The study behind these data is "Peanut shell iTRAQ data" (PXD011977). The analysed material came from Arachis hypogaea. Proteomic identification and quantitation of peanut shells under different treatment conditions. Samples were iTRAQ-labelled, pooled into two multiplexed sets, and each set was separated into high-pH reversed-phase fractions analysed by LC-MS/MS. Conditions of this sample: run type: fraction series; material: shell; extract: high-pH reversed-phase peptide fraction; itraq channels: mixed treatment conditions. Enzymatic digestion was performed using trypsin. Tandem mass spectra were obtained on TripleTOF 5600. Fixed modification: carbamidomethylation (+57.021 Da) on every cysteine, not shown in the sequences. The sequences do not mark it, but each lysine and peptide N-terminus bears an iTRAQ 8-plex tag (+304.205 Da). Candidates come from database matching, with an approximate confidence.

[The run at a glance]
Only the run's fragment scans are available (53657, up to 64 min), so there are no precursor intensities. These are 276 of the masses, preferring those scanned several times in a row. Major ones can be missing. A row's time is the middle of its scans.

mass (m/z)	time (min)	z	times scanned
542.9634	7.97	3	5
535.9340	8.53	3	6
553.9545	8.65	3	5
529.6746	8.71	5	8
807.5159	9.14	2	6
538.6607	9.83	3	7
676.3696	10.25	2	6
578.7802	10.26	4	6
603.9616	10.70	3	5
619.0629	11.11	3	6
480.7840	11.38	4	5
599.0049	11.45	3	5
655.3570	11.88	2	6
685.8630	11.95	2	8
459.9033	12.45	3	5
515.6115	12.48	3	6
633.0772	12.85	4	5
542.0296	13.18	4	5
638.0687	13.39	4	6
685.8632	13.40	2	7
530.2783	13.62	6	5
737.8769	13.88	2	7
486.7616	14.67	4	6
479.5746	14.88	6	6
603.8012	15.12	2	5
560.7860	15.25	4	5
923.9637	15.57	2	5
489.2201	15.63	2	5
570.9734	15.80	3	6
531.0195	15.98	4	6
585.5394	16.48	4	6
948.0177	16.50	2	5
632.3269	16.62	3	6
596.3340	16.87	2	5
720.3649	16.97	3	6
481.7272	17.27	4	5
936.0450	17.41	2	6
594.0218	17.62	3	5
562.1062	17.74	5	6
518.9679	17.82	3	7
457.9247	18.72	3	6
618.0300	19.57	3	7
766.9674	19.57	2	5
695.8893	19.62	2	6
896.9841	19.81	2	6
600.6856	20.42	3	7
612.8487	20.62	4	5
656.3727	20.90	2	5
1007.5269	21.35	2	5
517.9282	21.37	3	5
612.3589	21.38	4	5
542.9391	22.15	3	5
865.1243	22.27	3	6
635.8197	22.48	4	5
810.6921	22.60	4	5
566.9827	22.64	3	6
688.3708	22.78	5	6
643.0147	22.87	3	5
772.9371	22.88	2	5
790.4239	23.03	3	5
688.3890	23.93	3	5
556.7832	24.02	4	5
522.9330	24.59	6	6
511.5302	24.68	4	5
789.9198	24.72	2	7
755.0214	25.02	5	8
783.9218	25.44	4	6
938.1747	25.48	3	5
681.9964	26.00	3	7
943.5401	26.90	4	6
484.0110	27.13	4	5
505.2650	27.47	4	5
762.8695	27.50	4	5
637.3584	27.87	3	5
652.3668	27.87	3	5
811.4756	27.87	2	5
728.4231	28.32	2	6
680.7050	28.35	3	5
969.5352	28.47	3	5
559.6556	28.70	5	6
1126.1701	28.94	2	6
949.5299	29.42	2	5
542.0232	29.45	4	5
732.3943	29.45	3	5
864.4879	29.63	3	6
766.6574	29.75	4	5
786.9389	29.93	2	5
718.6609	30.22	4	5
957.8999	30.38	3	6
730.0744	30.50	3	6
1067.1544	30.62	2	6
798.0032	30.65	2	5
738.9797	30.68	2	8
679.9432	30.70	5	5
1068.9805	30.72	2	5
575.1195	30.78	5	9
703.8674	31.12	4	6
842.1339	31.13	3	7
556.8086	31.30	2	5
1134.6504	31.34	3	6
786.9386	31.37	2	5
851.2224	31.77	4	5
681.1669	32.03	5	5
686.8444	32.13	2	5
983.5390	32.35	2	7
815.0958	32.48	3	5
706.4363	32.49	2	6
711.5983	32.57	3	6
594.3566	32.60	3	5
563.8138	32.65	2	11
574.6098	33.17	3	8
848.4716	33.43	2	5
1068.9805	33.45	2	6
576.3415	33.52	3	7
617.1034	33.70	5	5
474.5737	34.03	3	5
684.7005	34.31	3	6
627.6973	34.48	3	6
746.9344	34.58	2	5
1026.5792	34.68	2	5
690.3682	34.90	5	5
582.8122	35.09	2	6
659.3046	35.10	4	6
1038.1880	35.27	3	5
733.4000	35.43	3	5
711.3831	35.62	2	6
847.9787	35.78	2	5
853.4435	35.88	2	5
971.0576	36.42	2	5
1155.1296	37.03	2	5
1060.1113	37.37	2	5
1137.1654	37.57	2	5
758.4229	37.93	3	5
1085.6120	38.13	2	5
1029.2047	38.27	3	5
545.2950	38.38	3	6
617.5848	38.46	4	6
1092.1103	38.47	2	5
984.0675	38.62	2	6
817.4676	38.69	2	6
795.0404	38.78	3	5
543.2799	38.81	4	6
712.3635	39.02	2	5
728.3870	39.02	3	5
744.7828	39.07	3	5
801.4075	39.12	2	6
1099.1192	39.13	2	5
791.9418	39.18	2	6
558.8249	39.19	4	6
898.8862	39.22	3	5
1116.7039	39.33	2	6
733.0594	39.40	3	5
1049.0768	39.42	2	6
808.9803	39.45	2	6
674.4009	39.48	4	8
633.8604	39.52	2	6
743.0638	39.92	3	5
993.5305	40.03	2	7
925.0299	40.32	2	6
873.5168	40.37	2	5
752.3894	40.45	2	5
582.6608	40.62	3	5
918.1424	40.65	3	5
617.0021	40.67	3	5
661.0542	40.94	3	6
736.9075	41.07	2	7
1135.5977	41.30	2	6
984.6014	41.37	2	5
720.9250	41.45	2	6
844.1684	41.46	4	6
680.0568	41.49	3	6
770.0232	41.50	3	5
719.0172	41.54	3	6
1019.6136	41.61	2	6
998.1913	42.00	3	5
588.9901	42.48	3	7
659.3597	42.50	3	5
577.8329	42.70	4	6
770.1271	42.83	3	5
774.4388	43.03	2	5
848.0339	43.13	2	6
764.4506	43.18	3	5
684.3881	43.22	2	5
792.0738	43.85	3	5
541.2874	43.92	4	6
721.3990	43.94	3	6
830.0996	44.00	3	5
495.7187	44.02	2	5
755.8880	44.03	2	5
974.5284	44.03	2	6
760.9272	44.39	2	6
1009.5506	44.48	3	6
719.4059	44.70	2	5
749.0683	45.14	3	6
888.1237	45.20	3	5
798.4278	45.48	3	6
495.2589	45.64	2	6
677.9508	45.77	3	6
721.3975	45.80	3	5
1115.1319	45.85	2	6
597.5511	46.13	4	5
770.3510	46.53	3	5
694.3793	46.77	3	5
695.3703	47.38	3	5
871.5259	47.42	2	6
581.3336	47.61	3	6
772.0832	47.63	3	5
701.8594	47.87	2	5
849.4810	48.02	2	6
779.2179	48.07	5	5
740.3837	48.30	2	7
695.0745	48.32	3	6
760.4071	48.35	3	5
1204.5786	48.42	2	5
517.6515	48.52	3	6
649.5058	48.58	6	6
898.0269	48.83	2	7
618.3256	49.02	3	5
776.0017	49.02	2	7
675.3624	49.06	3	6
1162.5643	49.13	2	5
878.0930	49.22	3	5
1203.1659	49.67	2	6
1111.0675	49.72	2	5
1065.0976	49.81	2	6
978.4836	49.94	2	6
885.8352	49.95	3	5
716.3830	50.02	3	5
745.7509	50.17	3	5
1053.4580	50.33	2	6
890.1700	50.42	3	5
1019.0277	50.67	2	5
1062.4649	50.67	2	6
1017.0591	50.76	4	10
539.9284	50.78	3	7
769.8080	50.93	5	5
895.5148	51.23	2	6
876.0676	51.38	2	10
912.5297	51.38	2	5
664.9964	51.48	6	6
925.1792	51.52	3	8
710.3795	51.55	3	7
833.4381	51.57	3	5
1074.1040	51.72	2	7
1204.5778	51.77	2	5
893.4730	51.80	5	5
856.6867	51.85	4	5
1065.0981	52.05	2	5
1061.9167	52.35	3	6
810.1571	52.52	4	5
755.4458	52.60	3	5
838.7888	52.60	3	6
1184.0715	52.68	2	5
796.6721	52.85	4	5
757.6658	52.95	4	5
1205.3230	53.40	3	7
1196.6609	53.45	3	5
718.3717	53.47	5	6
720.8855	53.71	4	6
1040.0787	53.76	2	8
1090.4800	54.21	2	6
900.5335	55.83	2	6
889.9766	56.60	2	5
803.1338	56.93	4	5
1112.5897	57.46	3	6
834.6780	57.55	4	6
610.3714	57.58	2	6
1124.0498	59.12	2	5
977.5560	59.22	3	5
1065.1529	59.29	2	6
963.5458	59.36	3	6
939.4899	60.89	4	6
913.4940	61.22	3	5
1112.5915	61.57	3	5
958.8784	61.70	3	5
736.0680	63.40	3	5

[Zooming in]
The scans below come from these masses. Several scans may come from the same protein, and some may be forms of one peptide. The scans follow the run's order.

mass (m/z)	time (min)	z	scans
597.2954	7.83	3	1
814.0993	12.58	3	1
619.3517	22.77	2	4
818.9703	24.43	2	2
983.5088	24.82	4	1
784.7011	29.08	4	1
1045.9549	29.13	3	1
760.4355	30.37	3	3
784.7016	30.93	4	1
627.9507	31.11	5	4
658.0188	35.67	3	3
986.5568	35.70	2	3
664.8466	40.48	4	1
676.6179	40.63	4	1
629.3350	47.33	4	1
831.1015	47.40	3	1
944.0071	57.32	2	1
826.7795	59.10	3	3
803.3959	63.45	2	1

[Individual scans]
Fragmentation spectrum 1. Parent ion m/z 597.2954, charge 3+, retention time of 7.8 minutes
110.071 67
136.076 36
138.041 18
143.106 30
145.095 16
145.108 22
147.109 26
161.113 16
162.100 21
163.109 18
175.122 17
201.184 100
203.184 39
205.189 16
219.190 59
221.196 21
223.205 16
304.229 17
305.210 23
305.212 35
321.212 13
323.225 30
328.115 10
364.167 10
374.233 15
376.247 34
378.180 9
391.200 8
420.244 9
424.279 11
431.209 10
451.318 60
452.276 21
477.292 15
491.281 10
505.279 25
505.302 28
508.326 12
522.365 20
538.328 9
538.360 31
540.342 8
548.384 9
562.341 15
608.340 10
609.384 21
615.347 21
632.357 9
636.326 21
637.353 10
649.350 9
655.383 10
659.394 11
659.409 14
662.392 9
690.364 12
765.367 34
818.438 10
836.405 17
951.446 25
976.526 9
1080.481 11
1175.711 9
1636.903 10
Assignment: AEMEADETASK (very strong, 99%)
Assignments: 451.318 = y1; 538.360 = y2; 609.384 = y3; 420.244 = y5^2+; 376.247 = b1; 505.302 = b2; 636.326 = b3; 765.367 = b4; 836.405 = b5; 951.446 = b6; 1080.481 = b7; 477.292 = a2; 608.340 = a3; 305.212 = intact tag

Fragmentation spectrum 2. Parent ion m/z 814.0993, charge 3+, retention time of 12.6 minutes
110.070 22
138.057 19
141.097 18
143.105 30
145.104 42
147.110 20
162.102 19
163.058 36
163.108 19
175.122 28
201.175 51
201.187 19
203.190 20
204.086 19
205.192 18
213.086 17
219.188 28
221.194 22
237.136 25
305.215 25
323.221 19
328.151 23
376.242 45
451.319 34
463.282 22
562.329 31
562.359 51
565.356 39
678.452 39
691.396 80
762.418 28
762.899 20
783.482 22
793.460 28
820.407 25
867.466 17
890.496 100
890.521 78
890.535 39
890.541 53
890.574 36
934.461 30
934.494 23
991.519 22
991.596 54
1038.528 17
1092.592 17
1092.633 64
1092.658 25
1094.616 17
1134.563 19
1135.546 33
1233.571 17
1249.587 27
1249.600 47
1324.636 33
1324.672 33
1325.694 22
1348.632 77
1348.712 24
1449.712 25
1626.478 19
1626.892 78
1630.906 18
Assignment: ASVEENSNNVTTPDLNK (very strong, 99%)
Assignments: 451.319 = y1; 565.356 = y2; 678.452 = y3; 793.460 = y4; 890.521 = y5; 1092.633 = y7; 463.282 = b2; 562.359 = b3; 691.396 = b4; 934.494 = b6; 1135.546 = b8; 1249.600 = b9; 1449.712 = b11; 305.215 = intact tag

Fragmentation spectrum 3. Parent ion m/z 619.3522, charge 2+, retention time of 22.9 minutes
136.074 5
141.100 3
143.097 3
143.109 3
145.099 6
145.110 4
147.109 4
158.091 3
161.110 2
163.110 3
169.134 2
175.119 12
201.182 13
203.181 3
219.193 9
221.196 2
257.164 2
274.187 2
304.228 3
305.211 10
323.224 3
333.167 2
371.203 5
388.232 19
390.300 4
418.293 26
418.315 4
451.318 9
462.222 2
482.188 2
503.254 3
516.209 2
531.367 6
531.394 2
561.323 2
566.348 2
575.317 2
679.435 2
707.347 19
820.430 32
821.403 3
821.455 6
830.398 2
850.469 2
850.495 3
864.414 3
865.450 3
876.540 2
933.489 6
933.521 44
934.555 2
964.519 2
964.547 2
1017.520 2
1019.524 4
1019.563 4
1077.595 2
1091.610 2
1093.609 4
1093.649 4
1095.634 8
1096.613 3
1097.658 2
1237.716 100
Assignment: IIGFDNVR (very strong, 99%)
Assignments: 175.119 = y1; 274.187 = y2; 388.232 = y3; 503.254 = y4; 707.347 = y6; 820.430 = y7; 418.293 = b1; 850.495 = b5; 964.547 = b6; 158.091 = y1-NH3; 257.164 = y2-NH3; 371.203 = y3-NH3; 390.300 = a1; 1237.716 = p; 305.211 = intact tag

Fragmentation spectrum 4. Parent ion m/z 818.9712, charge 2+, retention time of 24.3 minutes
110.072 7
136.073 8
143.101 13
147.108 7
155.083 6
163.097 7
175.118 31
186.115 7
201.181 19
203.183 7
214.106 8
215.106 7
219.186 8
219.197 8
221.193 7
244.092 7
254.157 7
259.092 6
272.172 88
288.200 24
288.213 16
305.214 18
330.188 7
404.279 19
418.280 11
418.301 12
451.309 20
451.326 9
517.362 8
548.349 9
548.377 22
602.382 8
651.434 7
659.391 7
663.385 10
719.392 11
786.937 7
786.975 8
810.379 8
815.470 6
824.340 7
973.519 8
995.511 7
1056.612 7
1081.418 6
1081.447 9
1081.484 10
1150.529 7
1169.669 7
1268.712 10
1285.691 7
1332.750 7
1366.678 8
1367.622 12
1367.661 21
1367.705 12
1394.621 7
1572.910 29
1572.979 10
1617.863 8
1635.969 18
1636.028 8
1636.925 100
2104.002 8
Assignment: VLM[+15.9949]SAPLTTDLR (strong, 90%)
Assignments: 175.118 = y1; 288.200 = y2; 973.519 = y9; 404.279 = b1; 517.362 = b2

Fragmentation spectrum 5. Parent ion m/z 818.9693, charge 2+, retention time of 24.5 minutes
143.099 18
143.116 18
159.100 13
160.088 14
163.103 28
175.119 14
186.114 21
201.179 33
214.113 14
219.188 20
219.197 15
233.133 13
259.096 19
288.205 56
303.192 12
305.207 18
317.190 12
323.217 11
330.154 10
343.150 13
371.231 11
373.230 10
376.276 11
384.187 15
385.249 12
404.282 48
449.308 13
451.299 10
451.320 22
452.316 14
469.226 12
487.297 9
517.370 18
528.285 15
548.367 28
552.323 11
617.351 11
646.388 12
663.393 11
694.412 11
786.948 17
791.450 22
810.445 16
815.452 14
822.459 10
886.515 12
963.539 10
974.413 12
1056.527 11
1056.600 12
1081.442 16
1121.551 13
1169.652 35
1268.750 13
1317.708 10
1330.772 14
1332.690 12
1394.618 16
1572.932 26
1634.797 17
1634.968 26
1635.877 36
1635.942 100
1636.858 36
The same precursor as scan 4 and at about the same time. Shared peaks include scan 4's b1, b2, y1 and y2.
Assignment: VLM[+15.9949]SAPLTTDLR (very strong, 99%)
Assignments: 175.119 = y1; 288.205 = y2; 815.452 = y7; 886.515 = y8; 404.282 = b1; 517.370 = b2; 822.459 = b5; 1169.652 = y11-CH4SO; 646.388 = b3-H2O; 810.445 = p-NH3^2+

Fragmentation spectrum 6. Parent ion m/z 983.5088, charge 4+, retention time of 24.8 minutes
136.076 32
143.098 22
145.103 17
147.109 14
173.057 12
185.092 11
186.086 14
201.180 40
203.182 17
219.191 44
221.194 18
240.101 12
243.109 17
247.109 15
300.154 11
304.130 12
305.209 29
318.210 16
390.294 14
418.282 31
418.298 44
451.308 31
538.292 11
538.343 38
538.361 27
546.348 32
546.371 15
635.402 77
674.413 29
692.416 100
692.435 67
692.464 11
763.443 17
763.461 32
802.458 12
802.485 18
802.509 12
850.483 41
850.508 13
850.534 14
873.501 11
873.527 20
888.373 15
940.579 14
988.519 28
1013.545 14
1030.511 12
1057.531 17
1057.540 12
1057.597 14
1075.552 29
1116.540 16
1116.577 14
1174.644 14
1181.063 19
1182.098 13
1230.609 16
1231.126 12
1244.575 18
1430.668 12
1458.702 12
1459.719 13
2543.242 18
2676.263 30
Assignment: LQQQADSVEGTVIDRDGDEVTDGGQYSAGPSK (very strong, 99%)
Assignments: 451.308 = y1; 538.343 = y2; 635.402 = y3; 318.210 = y3^2+; 692.416 = y4; 763.461 = y5; 850.483 = y6; 1013.545 = y7; 418.298 = b1; 546.348 = b2; 674.413 = b3; 802.485 = b4; 873.501 = b5; 988.519 = b6; 1075.552 = b7; 1174.644 = b8; 1030.511 = b16^2+; 1116.540 = b18^2+; 1181.063 = b19^2+; 1230.609 = b20^2+; 2676.263 = b22; 1459.719 = b25^2+; 1057.540 = b7-H2O; 2543.242 = b21-H2O; 390.294 = a1; 185.092 = int. PS; 186.086 = int. GQ; 136.076 = imm(Y); 305.209 = intact tag

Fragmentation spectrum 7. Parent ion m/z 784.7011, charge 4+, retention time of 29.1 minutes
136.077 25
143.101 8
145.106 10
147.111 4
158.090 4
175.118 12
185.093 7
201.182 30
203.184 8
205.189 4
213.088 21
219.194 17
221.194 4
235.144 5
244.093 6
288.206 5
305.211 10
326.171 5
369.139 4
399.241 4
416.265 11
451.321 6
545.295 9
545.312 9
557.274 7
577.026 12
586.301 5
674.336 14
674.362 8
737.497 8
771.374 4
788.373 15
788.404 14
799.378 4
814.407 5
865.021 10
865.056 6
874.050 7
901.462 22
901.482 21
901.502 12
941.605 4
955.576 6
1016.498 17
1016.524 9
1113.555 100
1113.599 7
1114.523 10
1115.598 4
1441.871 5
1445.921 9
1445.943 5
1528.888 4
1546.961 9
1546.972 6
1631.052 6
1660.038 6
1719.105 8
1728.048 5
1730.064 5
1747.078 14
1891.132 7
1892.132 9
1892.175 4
Assignment: KKFETLSYLPDLNEEQLR (very strong, 99%)
Assignments: 175.118 = y1; 288.206 = y2; 416.265 = y3; 545.312 = y4; 674.336 = y5; 788.404 = y6; 901.482 = y7; 1016.498 = y8; 1113.555 = y9; 557.274 = y9^2+; 1445.921 = b4; 1546.972 = b5; 1660.038 = b6; 1747.078 = b7; 874.050 = b7^2+; 955.576 = b8^2+; 158.090 = y1-NH3; 399.241 = y3-NH3; 771.374 = y6-NH3; 901.462 = y15-H2O^2+; 1730.064 = b7-NH3; 865.056 = b7-H2O^2+; 1892.132 = b8-H2O; 185.093 = int. PD-CO; 213.088 = int. PD; 244.093 = int. NE; 326.171 = int. LPD; 136.077 = imm(Y); 305.211 = intact tag

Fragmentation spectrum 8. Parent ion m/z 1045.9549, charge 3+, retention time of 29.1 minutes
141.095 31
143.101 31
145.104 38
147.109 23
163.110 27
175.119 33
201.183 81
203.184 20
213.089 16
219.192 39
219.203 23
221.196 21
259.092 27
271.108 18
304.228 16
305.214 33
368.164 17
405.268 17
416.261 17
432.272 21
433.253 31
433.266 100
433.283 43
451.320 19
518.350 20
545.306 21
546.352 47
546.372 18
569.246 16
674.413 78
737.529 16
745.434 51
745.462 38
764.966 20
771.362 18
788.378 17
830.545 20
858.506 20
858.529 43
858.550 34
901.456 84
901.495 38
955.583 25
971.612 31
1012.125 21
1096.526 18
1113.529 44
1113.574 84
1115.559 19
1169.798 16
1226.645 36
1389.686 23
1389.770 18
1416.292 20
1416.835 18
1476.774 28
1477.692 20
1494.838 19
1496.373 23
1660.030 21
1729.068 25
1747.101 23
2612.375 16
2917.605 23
Same neutral mass as scan 7, at another charge and at about the same time. Recurring here: that scan's b6, b7, b8^2+, y1, y3, y4 and y9.
Assignment: KKFETLSYLPDLNEEQLR (very strong, 99%)
Assignments: 175.119 = y1; 416.261 = y3; 545.306 = y4; 788.378 = y6; 901.456 = y7; 1113.574 = y9; 1226.645 = y10; 1389.686 = y11; 1169.798 = b2; 1660.030 = b6; 830.545 = b6^2+; 1747.101 = b7; 955.583 = b8^2+; 1012.125 = b9^2+; 771.362 = y6-NH3; 1096.526 = y9-NH3; 1729.068 = b7-H2O; 1416.292 = b16-NH3^2+; 305.214 = intact tag

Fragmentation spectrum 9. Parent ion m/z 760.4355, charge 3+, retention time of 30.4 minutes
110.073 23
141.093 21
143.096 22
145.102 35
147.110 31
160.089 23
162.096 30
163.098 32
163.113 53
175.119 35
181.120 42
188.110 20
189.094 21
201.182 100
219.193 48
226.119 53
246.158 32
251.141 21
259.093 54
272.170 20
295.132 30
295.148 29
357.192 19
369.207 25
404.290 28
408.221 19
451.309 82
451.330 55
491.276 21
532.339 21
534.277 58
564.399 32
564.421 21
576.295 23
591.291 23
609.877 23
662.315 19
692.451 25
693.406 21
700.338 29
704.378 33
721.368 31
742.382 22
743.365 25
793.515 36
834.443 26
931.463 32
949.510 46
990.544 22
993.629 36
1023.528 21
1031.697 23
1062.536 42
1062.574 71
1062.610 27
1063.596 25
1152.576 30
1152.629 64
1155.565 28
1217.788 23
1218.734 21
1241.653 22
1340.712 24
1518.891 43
Assignment: NNGISGTLPQSLTQLK (strong, 90%)
Assignments: 451.309 = y1; 564.399 = y2; 692.451 = y3; 793.515 = y4; 993.629 = y6; 1218.734 = y8; 609.877 = y8^2+; 931.463 = b7-NH3

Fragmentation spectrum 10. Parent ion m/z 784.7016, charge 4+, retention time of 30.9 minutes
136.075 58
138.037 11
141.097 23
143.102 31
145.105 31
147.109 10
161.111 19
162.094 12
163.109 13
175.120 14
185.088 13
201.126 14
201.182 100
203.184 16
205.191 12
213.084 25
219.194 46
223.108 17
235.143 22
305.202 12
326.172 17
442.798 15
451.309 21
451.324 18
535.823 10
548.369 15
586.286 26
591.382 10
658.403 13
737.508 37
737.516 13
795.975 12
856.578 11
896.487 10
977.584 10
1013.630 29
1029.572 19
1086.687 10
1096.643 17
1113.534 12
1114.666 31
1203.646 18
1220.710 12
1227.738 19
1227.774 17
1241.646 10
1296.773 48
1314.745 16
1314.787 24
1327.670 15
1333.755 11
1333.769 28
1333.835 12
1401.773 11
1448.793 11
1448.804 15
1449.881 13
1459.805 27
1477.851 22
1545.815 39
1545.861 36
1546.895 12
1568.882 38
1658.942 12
Assignment: KFETLSYLPDLNEEQLRK (very strong, 99%)
Assignments: 451.324 = y1; 1220.710 = y7; 1333.769 = y8; 1448.804 = y9; 1545.861 = y10; 1658.942 = y11; 737.516 = b1; 442.798 = b2^2+; 1013.630 = b3; 1114.666 = b4; 1227.738 = b5; 1314.787 = b6; 1477.851 = b7; 795.975 = b8^2+; 1203.646 = y7-NH3; 1096.643 = b4-H2O; 1296.773 = b6-H2O; 856.578 = a2; 1086.687 = a4; 326.172 = int. LPD; 136.075 = imm(Y)

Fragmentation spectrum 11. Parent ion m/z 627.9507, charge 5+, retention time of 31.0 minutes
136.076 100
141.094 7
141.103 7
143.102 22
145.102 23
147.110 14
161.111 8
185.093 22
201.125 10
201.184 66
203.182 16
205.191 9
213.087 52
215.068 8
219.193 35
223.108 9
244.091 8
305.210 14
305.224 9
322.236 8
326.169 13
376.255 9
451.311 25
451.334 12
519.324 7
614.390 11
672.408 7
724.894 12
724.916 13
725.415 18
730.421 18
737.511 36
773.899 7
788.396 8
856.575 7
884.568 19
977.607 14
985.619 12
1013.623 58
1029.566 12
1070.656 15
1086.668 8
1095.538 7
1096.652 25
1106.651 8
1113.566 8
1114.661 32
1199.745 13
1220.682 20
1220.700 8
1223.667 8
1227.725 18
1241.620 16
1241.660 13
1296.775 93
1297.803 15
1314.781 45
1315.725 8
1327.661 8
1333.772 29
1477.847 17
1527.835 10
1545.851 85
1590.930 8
The same neutral mass as scan 10, at another charge and at about the same time. Shared peaks include scan 10's b1, b3, b4, b6, b7, y8 and y10.
Assignment: KFETLSYLPDLNEEQLRK (very strong, 99%)
Assignments: 451.311 = y1; 977.607 = y5; 1106.651 = y6; 1220.682 = y7; 1333.772 = y8; 724.894 = y9^2+; 1545.851 = y10; 737.511 = b1; 884.568 = b2; 1013.623 = b3; 1114.661 = b4; 614.390 = b5^2+; 1314.781 = b6; 1477.847 = b7; 1590.930 = b8; 1527.835 = y10-H2O; 1096.652 = b4-H2O; 1296.775 = b6-H2O; 730.421 = b7-H2O^2+; 856.575 = a2; 985.619 = a3; 1086.668 = a4; 185.093 = int. PD-CO; 213.087 = int. PD; 244.091 = int. NE; 326.169 = int. LPD; 136.076 = imm(Y); 305.210 = intact tag

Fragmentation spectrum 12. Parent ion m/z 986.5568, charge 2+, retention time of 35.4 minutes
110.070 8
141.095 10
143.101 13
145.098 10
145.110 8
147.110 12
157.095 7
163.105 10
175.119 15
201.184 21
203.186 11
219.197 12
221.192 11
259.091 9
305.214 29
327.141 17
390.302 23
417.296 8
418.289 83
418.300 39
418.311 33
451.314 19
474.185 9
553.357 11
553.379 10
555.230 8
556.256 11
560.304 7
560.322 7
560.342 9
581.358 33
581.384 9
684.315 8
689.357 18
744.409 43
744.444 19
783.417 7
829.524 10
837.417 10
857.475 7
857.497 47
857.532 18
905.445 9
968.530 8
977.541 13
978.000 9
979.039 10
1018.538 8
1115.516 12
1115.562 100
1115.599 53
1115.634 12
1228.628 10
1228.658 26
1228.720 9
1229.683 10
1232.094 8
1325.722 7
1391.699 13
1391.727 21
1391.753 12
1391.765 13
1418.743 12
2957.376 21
Assignment: IYYLPLSEEQVSAR (very strong, 99%)
Assignments: 175.119 = y1; 560.322 = y5; 689.357 = y6; 905.445 = y8; 1115.562 = y10; 1228.658 = y11; 1391.727 = y12; 418.300 = b1; 581.358 = b2; 744.409 = b3; 857.497 = b4; 390.302 = a1; 553.357 = a2; 977.541 = p-H2O^2+; 474.185 = int. SEEQ; 305.214 = intact tag

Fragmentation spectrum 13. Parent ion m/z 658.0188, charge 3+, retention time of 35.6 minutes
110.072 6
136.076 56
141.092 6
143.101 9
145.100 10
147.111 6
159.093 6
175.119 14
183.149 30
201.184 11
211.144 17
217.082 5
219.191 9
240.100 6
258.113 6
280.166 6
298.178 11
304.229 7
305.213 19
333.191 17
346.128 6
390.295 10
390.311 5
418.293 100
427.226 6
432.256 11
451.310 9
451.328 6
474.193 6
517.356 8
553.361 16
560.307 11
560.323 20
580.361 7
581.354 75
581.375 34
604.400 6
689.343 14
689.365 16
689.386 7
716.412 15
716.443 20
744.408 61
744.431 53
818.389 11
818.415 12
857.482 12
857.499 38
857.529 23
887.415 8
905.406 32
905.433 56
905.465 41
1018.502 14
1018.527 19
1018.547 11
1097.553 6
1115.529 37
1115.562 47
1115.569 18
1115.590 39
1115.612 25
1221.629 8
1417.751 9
The same neutral mass as scan 12, at another charge and at about the same time. Shared peaks include that scan's b1, b2, b4, y1, y5, y6, y8 and y10.
Assignment: IYYLPLSEEQVSAR (very strong, 99%)
Assignments: 175.119 = y1; 333.191 = y3; 432.256 = y4; 560.323 = y5; 689.365 = y6; 818.389 = y7; 905.433 = y8; 1018.527 = y9; 1115.569 = y10; 418.293 = b1; 581.354 = b2; 744.431 = b3; 857.499 = b4; 887.415 = y8-H2O; 1097.553 = y10-H2O; 390.295 = a1; 553.361 = a2; 183.149 = int. LP-CO; 211.144 = int. LP; 217.082 = int. SE; 280.166 = int. PLS-H2O; 298.178 = int. PLS; 346.128 = int. SEE; 136.076 = imm(Y); 305.213 = intact tag

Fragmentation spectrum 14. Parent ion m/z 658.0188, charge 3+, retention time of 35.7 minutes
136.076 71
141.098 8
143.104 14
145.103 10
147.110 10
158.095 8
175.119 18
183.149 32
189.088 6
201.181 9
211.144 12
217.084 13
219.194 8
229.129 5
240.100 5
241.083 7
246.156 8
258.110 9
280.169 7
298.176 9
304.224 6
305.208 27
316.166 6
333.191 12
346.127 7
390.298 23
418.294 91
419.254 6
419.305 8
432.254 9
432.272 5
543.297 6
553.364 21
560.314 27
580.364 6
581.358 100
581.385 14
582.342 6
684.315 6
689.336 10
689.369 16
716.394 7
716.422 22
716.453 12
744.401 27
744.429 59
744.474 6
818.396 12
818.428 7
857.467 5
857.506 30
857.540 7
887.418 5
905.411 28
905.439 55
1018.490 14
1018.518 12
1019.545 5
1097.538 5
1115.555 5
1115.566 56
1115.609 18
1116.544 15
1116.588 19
Same precursor as scan 13 and at about the same time. The peaks in common include scan 13's y3, y4, y5, y6, y7, y8, y9 and y10.
Assignment: IYYLPLSEEQVSAR (very strong, 99%)
Assignments: 175.119 = y1; 246.156 = y2; 333.191 = y3; 432.254 = y4; 560.314 = y5; 689.369 = y6; 818.396 = y7; 905.439 = y8; 1018.518 = y9; 1115.566 = y10; 418.294 = b1; 581.358 = b2; 744.429 = b3; 857.506 = b4; 158.095 = y1-NH3; 229.129 = y2-NH3; 316.166 = y3-NH3; 543.297 = y5-NH3; 887.418 = y8-H2O; 1097.538 = y10-H2O; 390.298 = a1; 553.364 = a2; 716.422 = a3; 183.149 = int. LP-CO; 189.088 = int. SE-CO; 211.144 = int. LP; 217.084 = int. SE; 240.100 = int. EQ-H2O; 258.110 = int. EQ; 298.176 = int. PLS; 346.127 = int. SEE; 684.315 = int. PLSEEQ; 136.076 = imm(Y)

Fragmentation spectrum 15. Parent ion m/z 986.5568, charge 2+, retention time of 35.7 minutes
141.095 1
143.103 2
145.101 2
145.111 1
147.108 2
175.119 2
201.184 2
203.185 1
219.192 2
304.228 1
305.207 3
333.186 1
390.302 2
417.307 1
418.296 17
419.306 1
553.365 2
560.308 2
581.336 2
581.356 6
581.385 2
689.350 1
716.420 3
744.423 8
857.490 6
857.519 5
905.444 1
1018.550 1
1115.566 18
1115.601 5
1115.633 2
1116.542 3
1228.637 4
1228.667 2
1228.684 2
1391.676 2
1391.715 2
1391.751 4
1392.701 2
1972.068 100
Same precursor as scan 12 and at about the same time. Recurring here: that scan's b3, y1, y5, y6, y8, y10, y11 and y12.
Assignment: IYYLPLSEEQVSAR (very strong, 99%)
Assignments: 175.119 = y1; 333.186 = y3; 560.308 = y5; 689.350 = y6; 905.444 = y8; 1115.566 = y10; 1228.667 = y11; 1391.715 = y12; 418.296 = b1; 581.356 = b2; 744.423 = b3; 857.519 = b4; 390.302 = a1; 553.365 = a2; 716.420 = a3; 1972.068 = p

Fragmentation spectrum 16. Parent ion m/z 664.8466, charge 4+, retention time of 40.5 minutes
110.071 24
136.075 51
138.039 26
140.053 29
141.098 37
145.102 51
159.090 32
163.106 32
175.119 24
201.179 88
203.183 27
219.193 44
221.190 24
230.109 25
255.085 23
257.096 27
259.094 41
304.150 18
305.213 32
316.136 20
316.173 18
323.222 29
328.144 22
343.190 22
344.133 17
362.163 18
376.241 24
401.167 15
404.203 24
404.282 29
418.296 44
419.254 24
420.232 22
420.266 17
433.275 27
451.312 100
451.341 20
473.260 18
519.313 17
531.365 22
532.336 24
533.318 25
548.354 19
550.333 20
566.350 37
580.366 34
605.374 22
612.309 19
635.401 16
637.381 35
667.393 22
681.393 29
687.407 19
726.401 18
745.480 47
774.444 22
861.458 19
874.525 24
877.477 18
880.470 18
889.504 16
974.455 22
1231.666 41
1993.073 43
Assignment: no reliable match

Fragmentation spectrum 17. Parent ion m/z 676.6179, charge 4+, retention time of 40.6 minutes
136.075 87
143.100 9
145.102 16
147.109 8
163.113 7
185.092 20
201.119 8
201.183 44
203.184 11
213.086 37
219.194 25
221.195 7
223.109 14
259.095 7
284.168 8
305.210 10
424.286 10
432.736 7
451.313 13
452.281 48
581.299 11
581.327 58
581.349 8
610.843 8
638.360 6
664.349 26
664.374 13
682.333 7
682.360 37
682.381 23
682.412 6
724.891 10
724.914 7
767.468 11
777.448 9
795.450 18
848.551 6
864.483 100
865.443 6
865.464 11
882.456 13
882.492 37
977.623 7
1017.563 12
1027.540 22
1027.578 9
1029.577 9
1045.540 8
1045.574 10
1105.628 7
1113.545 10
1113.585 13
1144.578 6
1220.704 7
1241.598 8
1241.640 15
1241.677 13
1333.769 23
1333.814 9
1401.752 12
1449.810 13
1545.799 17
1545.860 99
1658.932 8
Compared with scan 11, this peptide measures about 432.27 Da lighter. Recurring here: that scan's y1, y5, y7, y8 and y10. Moved by the same mass: that scan's b4 to 682.381 (b3 here), b6 to 882.492 (b5 here).
Assignment: FETLSYLPDLNEEQLRK (very strong, 99%)
Assignments: 451.313 = y1; 848.551 = y4; 977.623 = y5; 1220.704 = y7; 610.843 = y7^2+; 1333.769 = y8; 724.914 = y9^2+; 1545.860 = y10; 1658.932 = y11; 452.281 = b1; 581.327 = b2; 682.381 = b3; 795.450 = b4; 882.492 = b5; 1045.540 = b6; 664.349 = b3-H2O; 777.448 = b4-H2O; 864.483 = b5-H2O; 1027.540 = b6-H2O; 424.286 = a1; 1017.563 = a6; 185.092 = int. PD-CO; 213.086 = int. PD; 259.095 = int. EE; 136.075 = imm(Y); 305.210 = intact tag

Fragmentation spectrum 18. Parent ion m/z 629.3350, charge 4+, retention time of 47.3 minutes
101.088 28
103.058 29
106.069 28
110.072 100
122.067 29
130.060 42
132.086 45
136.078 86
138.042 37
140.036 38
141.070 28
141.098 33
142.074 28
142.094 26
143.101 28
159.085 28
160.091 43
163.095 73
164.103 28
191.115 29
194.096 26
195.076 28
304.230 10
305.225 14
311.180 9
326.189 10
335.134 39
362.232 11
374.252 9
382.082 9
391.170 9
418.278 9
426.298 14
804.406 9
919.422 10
Assignment: unassigned

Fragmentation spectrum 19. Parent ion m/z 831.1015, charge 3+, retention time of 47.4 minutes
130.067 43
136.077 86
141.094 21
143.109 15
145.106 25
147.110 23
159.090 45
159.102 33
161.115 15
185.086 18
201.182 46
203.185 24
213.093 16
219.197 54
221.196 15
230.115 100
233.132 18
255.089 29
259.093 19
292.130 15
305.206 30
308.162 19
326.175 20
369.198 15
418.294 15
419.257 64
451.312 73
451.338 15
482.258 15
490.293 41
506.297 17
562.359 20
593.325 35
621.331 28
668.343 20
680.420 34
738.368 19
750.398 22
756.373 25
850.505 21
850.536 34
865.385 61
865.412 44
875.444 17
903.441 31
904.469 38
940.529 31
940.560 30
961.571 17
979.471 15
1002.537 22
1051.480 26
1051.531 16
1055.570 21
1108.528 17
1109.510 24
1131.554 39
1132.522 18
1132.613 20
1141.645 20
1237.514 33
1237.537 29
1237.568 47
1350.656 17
Assignment: NAMEDWGELYQGLTQK (very strong, 99%)
Assignments: 451.312 = y1; 680.420 = y3; 850.536 = y5; 1141.645 = y7; 419.257 = b1; 490.293 = b2; 621.331 = b3; 865.412 = b5; 1051.480 = b6; 1237.537 = b8; 1350.656 = b9; 562.359 = y2-NH3; 961.571 = y6-NH3; 136.077 = imm(Y); 159.090 = imm(W)

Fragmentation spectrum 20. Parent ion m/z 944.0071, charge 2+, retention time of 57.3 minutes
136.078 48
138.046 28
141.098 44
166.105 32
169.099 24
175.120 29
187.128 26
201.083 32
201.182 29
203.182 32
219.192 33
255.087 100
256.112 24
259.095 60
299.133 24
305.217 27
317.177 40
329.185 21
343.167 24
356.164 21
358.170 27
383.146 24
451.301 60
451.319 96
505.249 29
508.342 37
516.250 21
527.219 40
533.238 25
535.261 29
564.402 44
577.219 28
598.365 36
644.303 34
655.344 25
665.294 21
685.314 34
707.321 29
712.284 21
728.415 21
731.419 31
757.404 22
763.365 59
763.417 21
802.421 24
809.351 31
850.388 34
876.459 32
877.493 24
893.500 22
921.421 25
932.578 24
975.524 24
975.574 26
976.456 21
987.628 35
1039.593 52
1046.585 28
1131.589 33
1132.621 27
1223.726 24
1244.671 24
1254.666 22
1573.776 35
Assignment: DDEENRLLM[+15.9949]K (very weak, 35%)
Assignments: 451.319 = y1; 598.365 = y2; 1223.726 = y7; 535.261 = b2

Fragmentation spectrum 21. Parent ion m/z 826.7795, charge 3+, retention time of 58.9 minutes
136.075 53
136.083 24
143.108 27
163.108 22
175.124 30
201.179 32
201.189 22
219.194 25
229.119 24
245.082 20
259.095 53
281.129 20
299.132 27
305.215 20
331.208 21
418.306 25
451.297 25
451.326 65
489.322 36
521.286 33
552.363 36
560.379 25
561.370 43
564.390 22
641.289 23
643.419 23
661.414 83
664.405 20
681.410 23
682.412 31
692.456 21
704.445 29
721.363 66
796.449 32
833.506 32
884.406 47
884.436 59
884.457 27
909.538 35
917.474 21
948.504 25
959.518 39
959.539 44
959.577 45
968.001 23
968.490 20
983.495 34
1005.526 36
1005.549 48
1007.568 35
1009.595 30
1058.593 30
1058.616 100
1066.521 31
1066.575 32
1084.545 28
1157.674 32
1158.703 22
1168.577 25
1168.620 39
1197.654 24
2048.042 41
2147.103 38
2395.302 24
Assignment: TDEAYVTLLYGDEFLLGVR (very strong, 99%)
Assignments: 331.208 = y3; 704.445 = y6; 948.504 = y8; 1005.526 = y9; 1168.620 = y10; 521.286 = b2; 721.363 = b4; 884.436 = b5; 983.495 = b6; 1084.545 = b7; 1197.654 = b8; 1066.521 = b7-H2O; 136.075 = imm(Y)

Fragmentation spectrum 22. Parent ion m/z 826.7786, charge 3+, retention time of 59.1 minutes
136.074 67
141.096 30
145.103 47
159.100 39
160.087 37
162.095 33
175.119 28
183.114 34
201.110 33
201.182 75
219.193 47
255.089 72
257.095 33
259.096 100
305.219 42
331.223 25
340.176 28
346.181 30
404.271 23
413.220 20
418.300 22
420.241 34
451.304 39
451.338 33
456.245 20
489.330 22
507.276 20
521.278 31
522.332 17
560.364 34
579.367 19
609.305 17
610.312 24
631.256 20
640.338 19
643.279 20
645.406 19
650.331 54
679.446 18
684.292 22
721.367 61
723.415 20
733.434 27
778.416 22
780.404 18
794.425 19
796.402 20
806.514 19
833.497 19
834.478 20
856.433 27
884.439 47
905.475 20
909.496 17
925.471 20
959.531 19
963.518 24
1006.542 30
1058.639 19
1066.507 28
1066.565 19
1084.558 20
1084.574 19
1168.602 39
The same precursor as scan 21 and at about the same time. Recurring here: scan 21's b2, b4, b5, b7 and y10.
Assignment: TDEAYVTLLYGDEFLLGVR (strong, 90%)
Assignments: 175.119 = y1; 833.497 = y7; 1168.602 = y10; 521.278 = b2; 650.331 = b3; 721.367 = b4; 884.439 = b5; 1084.558 = b7; 856.433 = a5; 136.074 = imm(Y)

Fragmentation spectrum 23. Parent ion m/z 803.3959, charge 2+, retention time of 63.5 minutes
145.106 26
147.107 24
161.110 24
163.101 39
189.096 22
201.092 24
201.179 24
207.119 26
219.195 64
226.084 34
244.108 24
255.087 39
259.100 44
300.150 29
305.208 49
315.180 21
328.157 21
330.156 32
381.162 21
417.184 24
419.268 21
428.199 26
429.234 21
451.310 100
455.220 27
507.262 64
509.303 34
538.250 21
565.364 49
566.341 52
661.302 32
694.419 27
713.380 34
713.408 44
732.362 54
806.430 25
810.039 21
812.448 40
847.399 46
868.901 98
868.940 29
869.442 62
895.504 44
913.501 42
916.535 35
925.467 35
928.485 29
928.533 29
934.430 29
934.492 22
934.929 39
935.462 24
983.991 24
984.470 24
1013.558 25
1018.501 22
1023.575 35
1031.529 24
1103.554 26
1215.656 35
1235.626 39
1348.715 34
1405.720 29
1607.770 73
Assignment: not identified

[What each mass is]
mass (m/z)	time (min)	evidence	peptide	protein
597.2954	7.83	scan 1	AEMEADETASK	SAP domain-containing protein (A0A445B8P8)
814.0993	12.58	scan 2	ASVEENSNNVTTPDLNK	SAP domain-containing protein (A0A445B8P8)
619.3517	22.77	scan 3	IIGFDNVR	RBCS
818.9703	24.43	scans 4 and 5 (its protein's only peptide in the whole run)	VLM[+15.9949]SAPLTTDLR	Putative L24 ribosomal protein (B4UWB3) (rests on one peptide)
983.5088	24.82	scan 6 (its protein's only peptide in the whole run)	LQQQADSVEGTVIDRDGDEVTDGGQYSAGPSK	Uncharacterized protein (A0A445DLL9) (rests on one peptide)
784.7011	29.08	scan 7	KKFETLSYLPDLNEEQLR	RBCS
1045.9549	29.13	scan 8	KKFETLSYLPDLNEEQLR	RBCS
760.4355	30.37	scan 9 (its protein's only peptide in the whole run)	NNGISGTLPQSLTQLK	Leucine-rich repeat-containing N-terminal plant-type domain-containing protein (A0A444ZT69) (rests on one peptide)
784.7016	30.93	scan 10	KFETLSYLPDLNEEQLRK	RBCS
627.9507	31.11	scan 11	KFETLSYLPDLNEEQLRK	RBCS
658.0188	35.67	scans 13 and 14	IYYLPLSEEQVSAR	SAP domain-containing protein (A0A445B8P8)
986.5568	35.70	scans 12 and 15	IYYLPLSEEQVSAR	SAP domain-containing protein (A0A445B8P8)
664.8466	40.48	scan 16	unassigned	-
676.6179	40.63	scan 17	FETLSYLPDLNEEQLRK	RBCS
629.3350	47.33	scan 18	unassigned	-
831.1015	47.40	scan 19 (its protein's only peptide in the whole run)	NAMEDWGELYQGLTQK	Uncharacterized protein (A0A444XAH7) (rests on one peptide)
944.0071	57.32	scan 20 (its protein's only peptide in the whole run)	DDEENRLLM[+15.9949]K (only a guess)	DUF4283 domain-containing protein (A0A445BEL8), if the peptide is right (rests on one peptide)
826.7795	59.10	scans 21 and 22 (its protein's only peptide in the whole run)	TDEAYVTLLYGDEFLLGVR	Hexosyltransferase (A0A444YKI3) (rests on one peptide)
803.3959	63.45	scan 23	unassigned	-

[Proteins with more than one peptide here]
- Scans 1, 2, 12, 13, 14 and 15: 3 peptides of SAP domain-containing protein (Ahy_A10g050154, A0A445B8P8). These scans cover residues 50-60, 351-367 and 708-721 of its 731 residues.
- Scans 3, 7, 8, 10, 11 and 17: 4 peptides of Ribulose bisphosphate carboxylase small subunit, chloroplastic (RBCS, A0A444X9E1). These scans cover residues 68-86 and 159-166 of its 181 residues.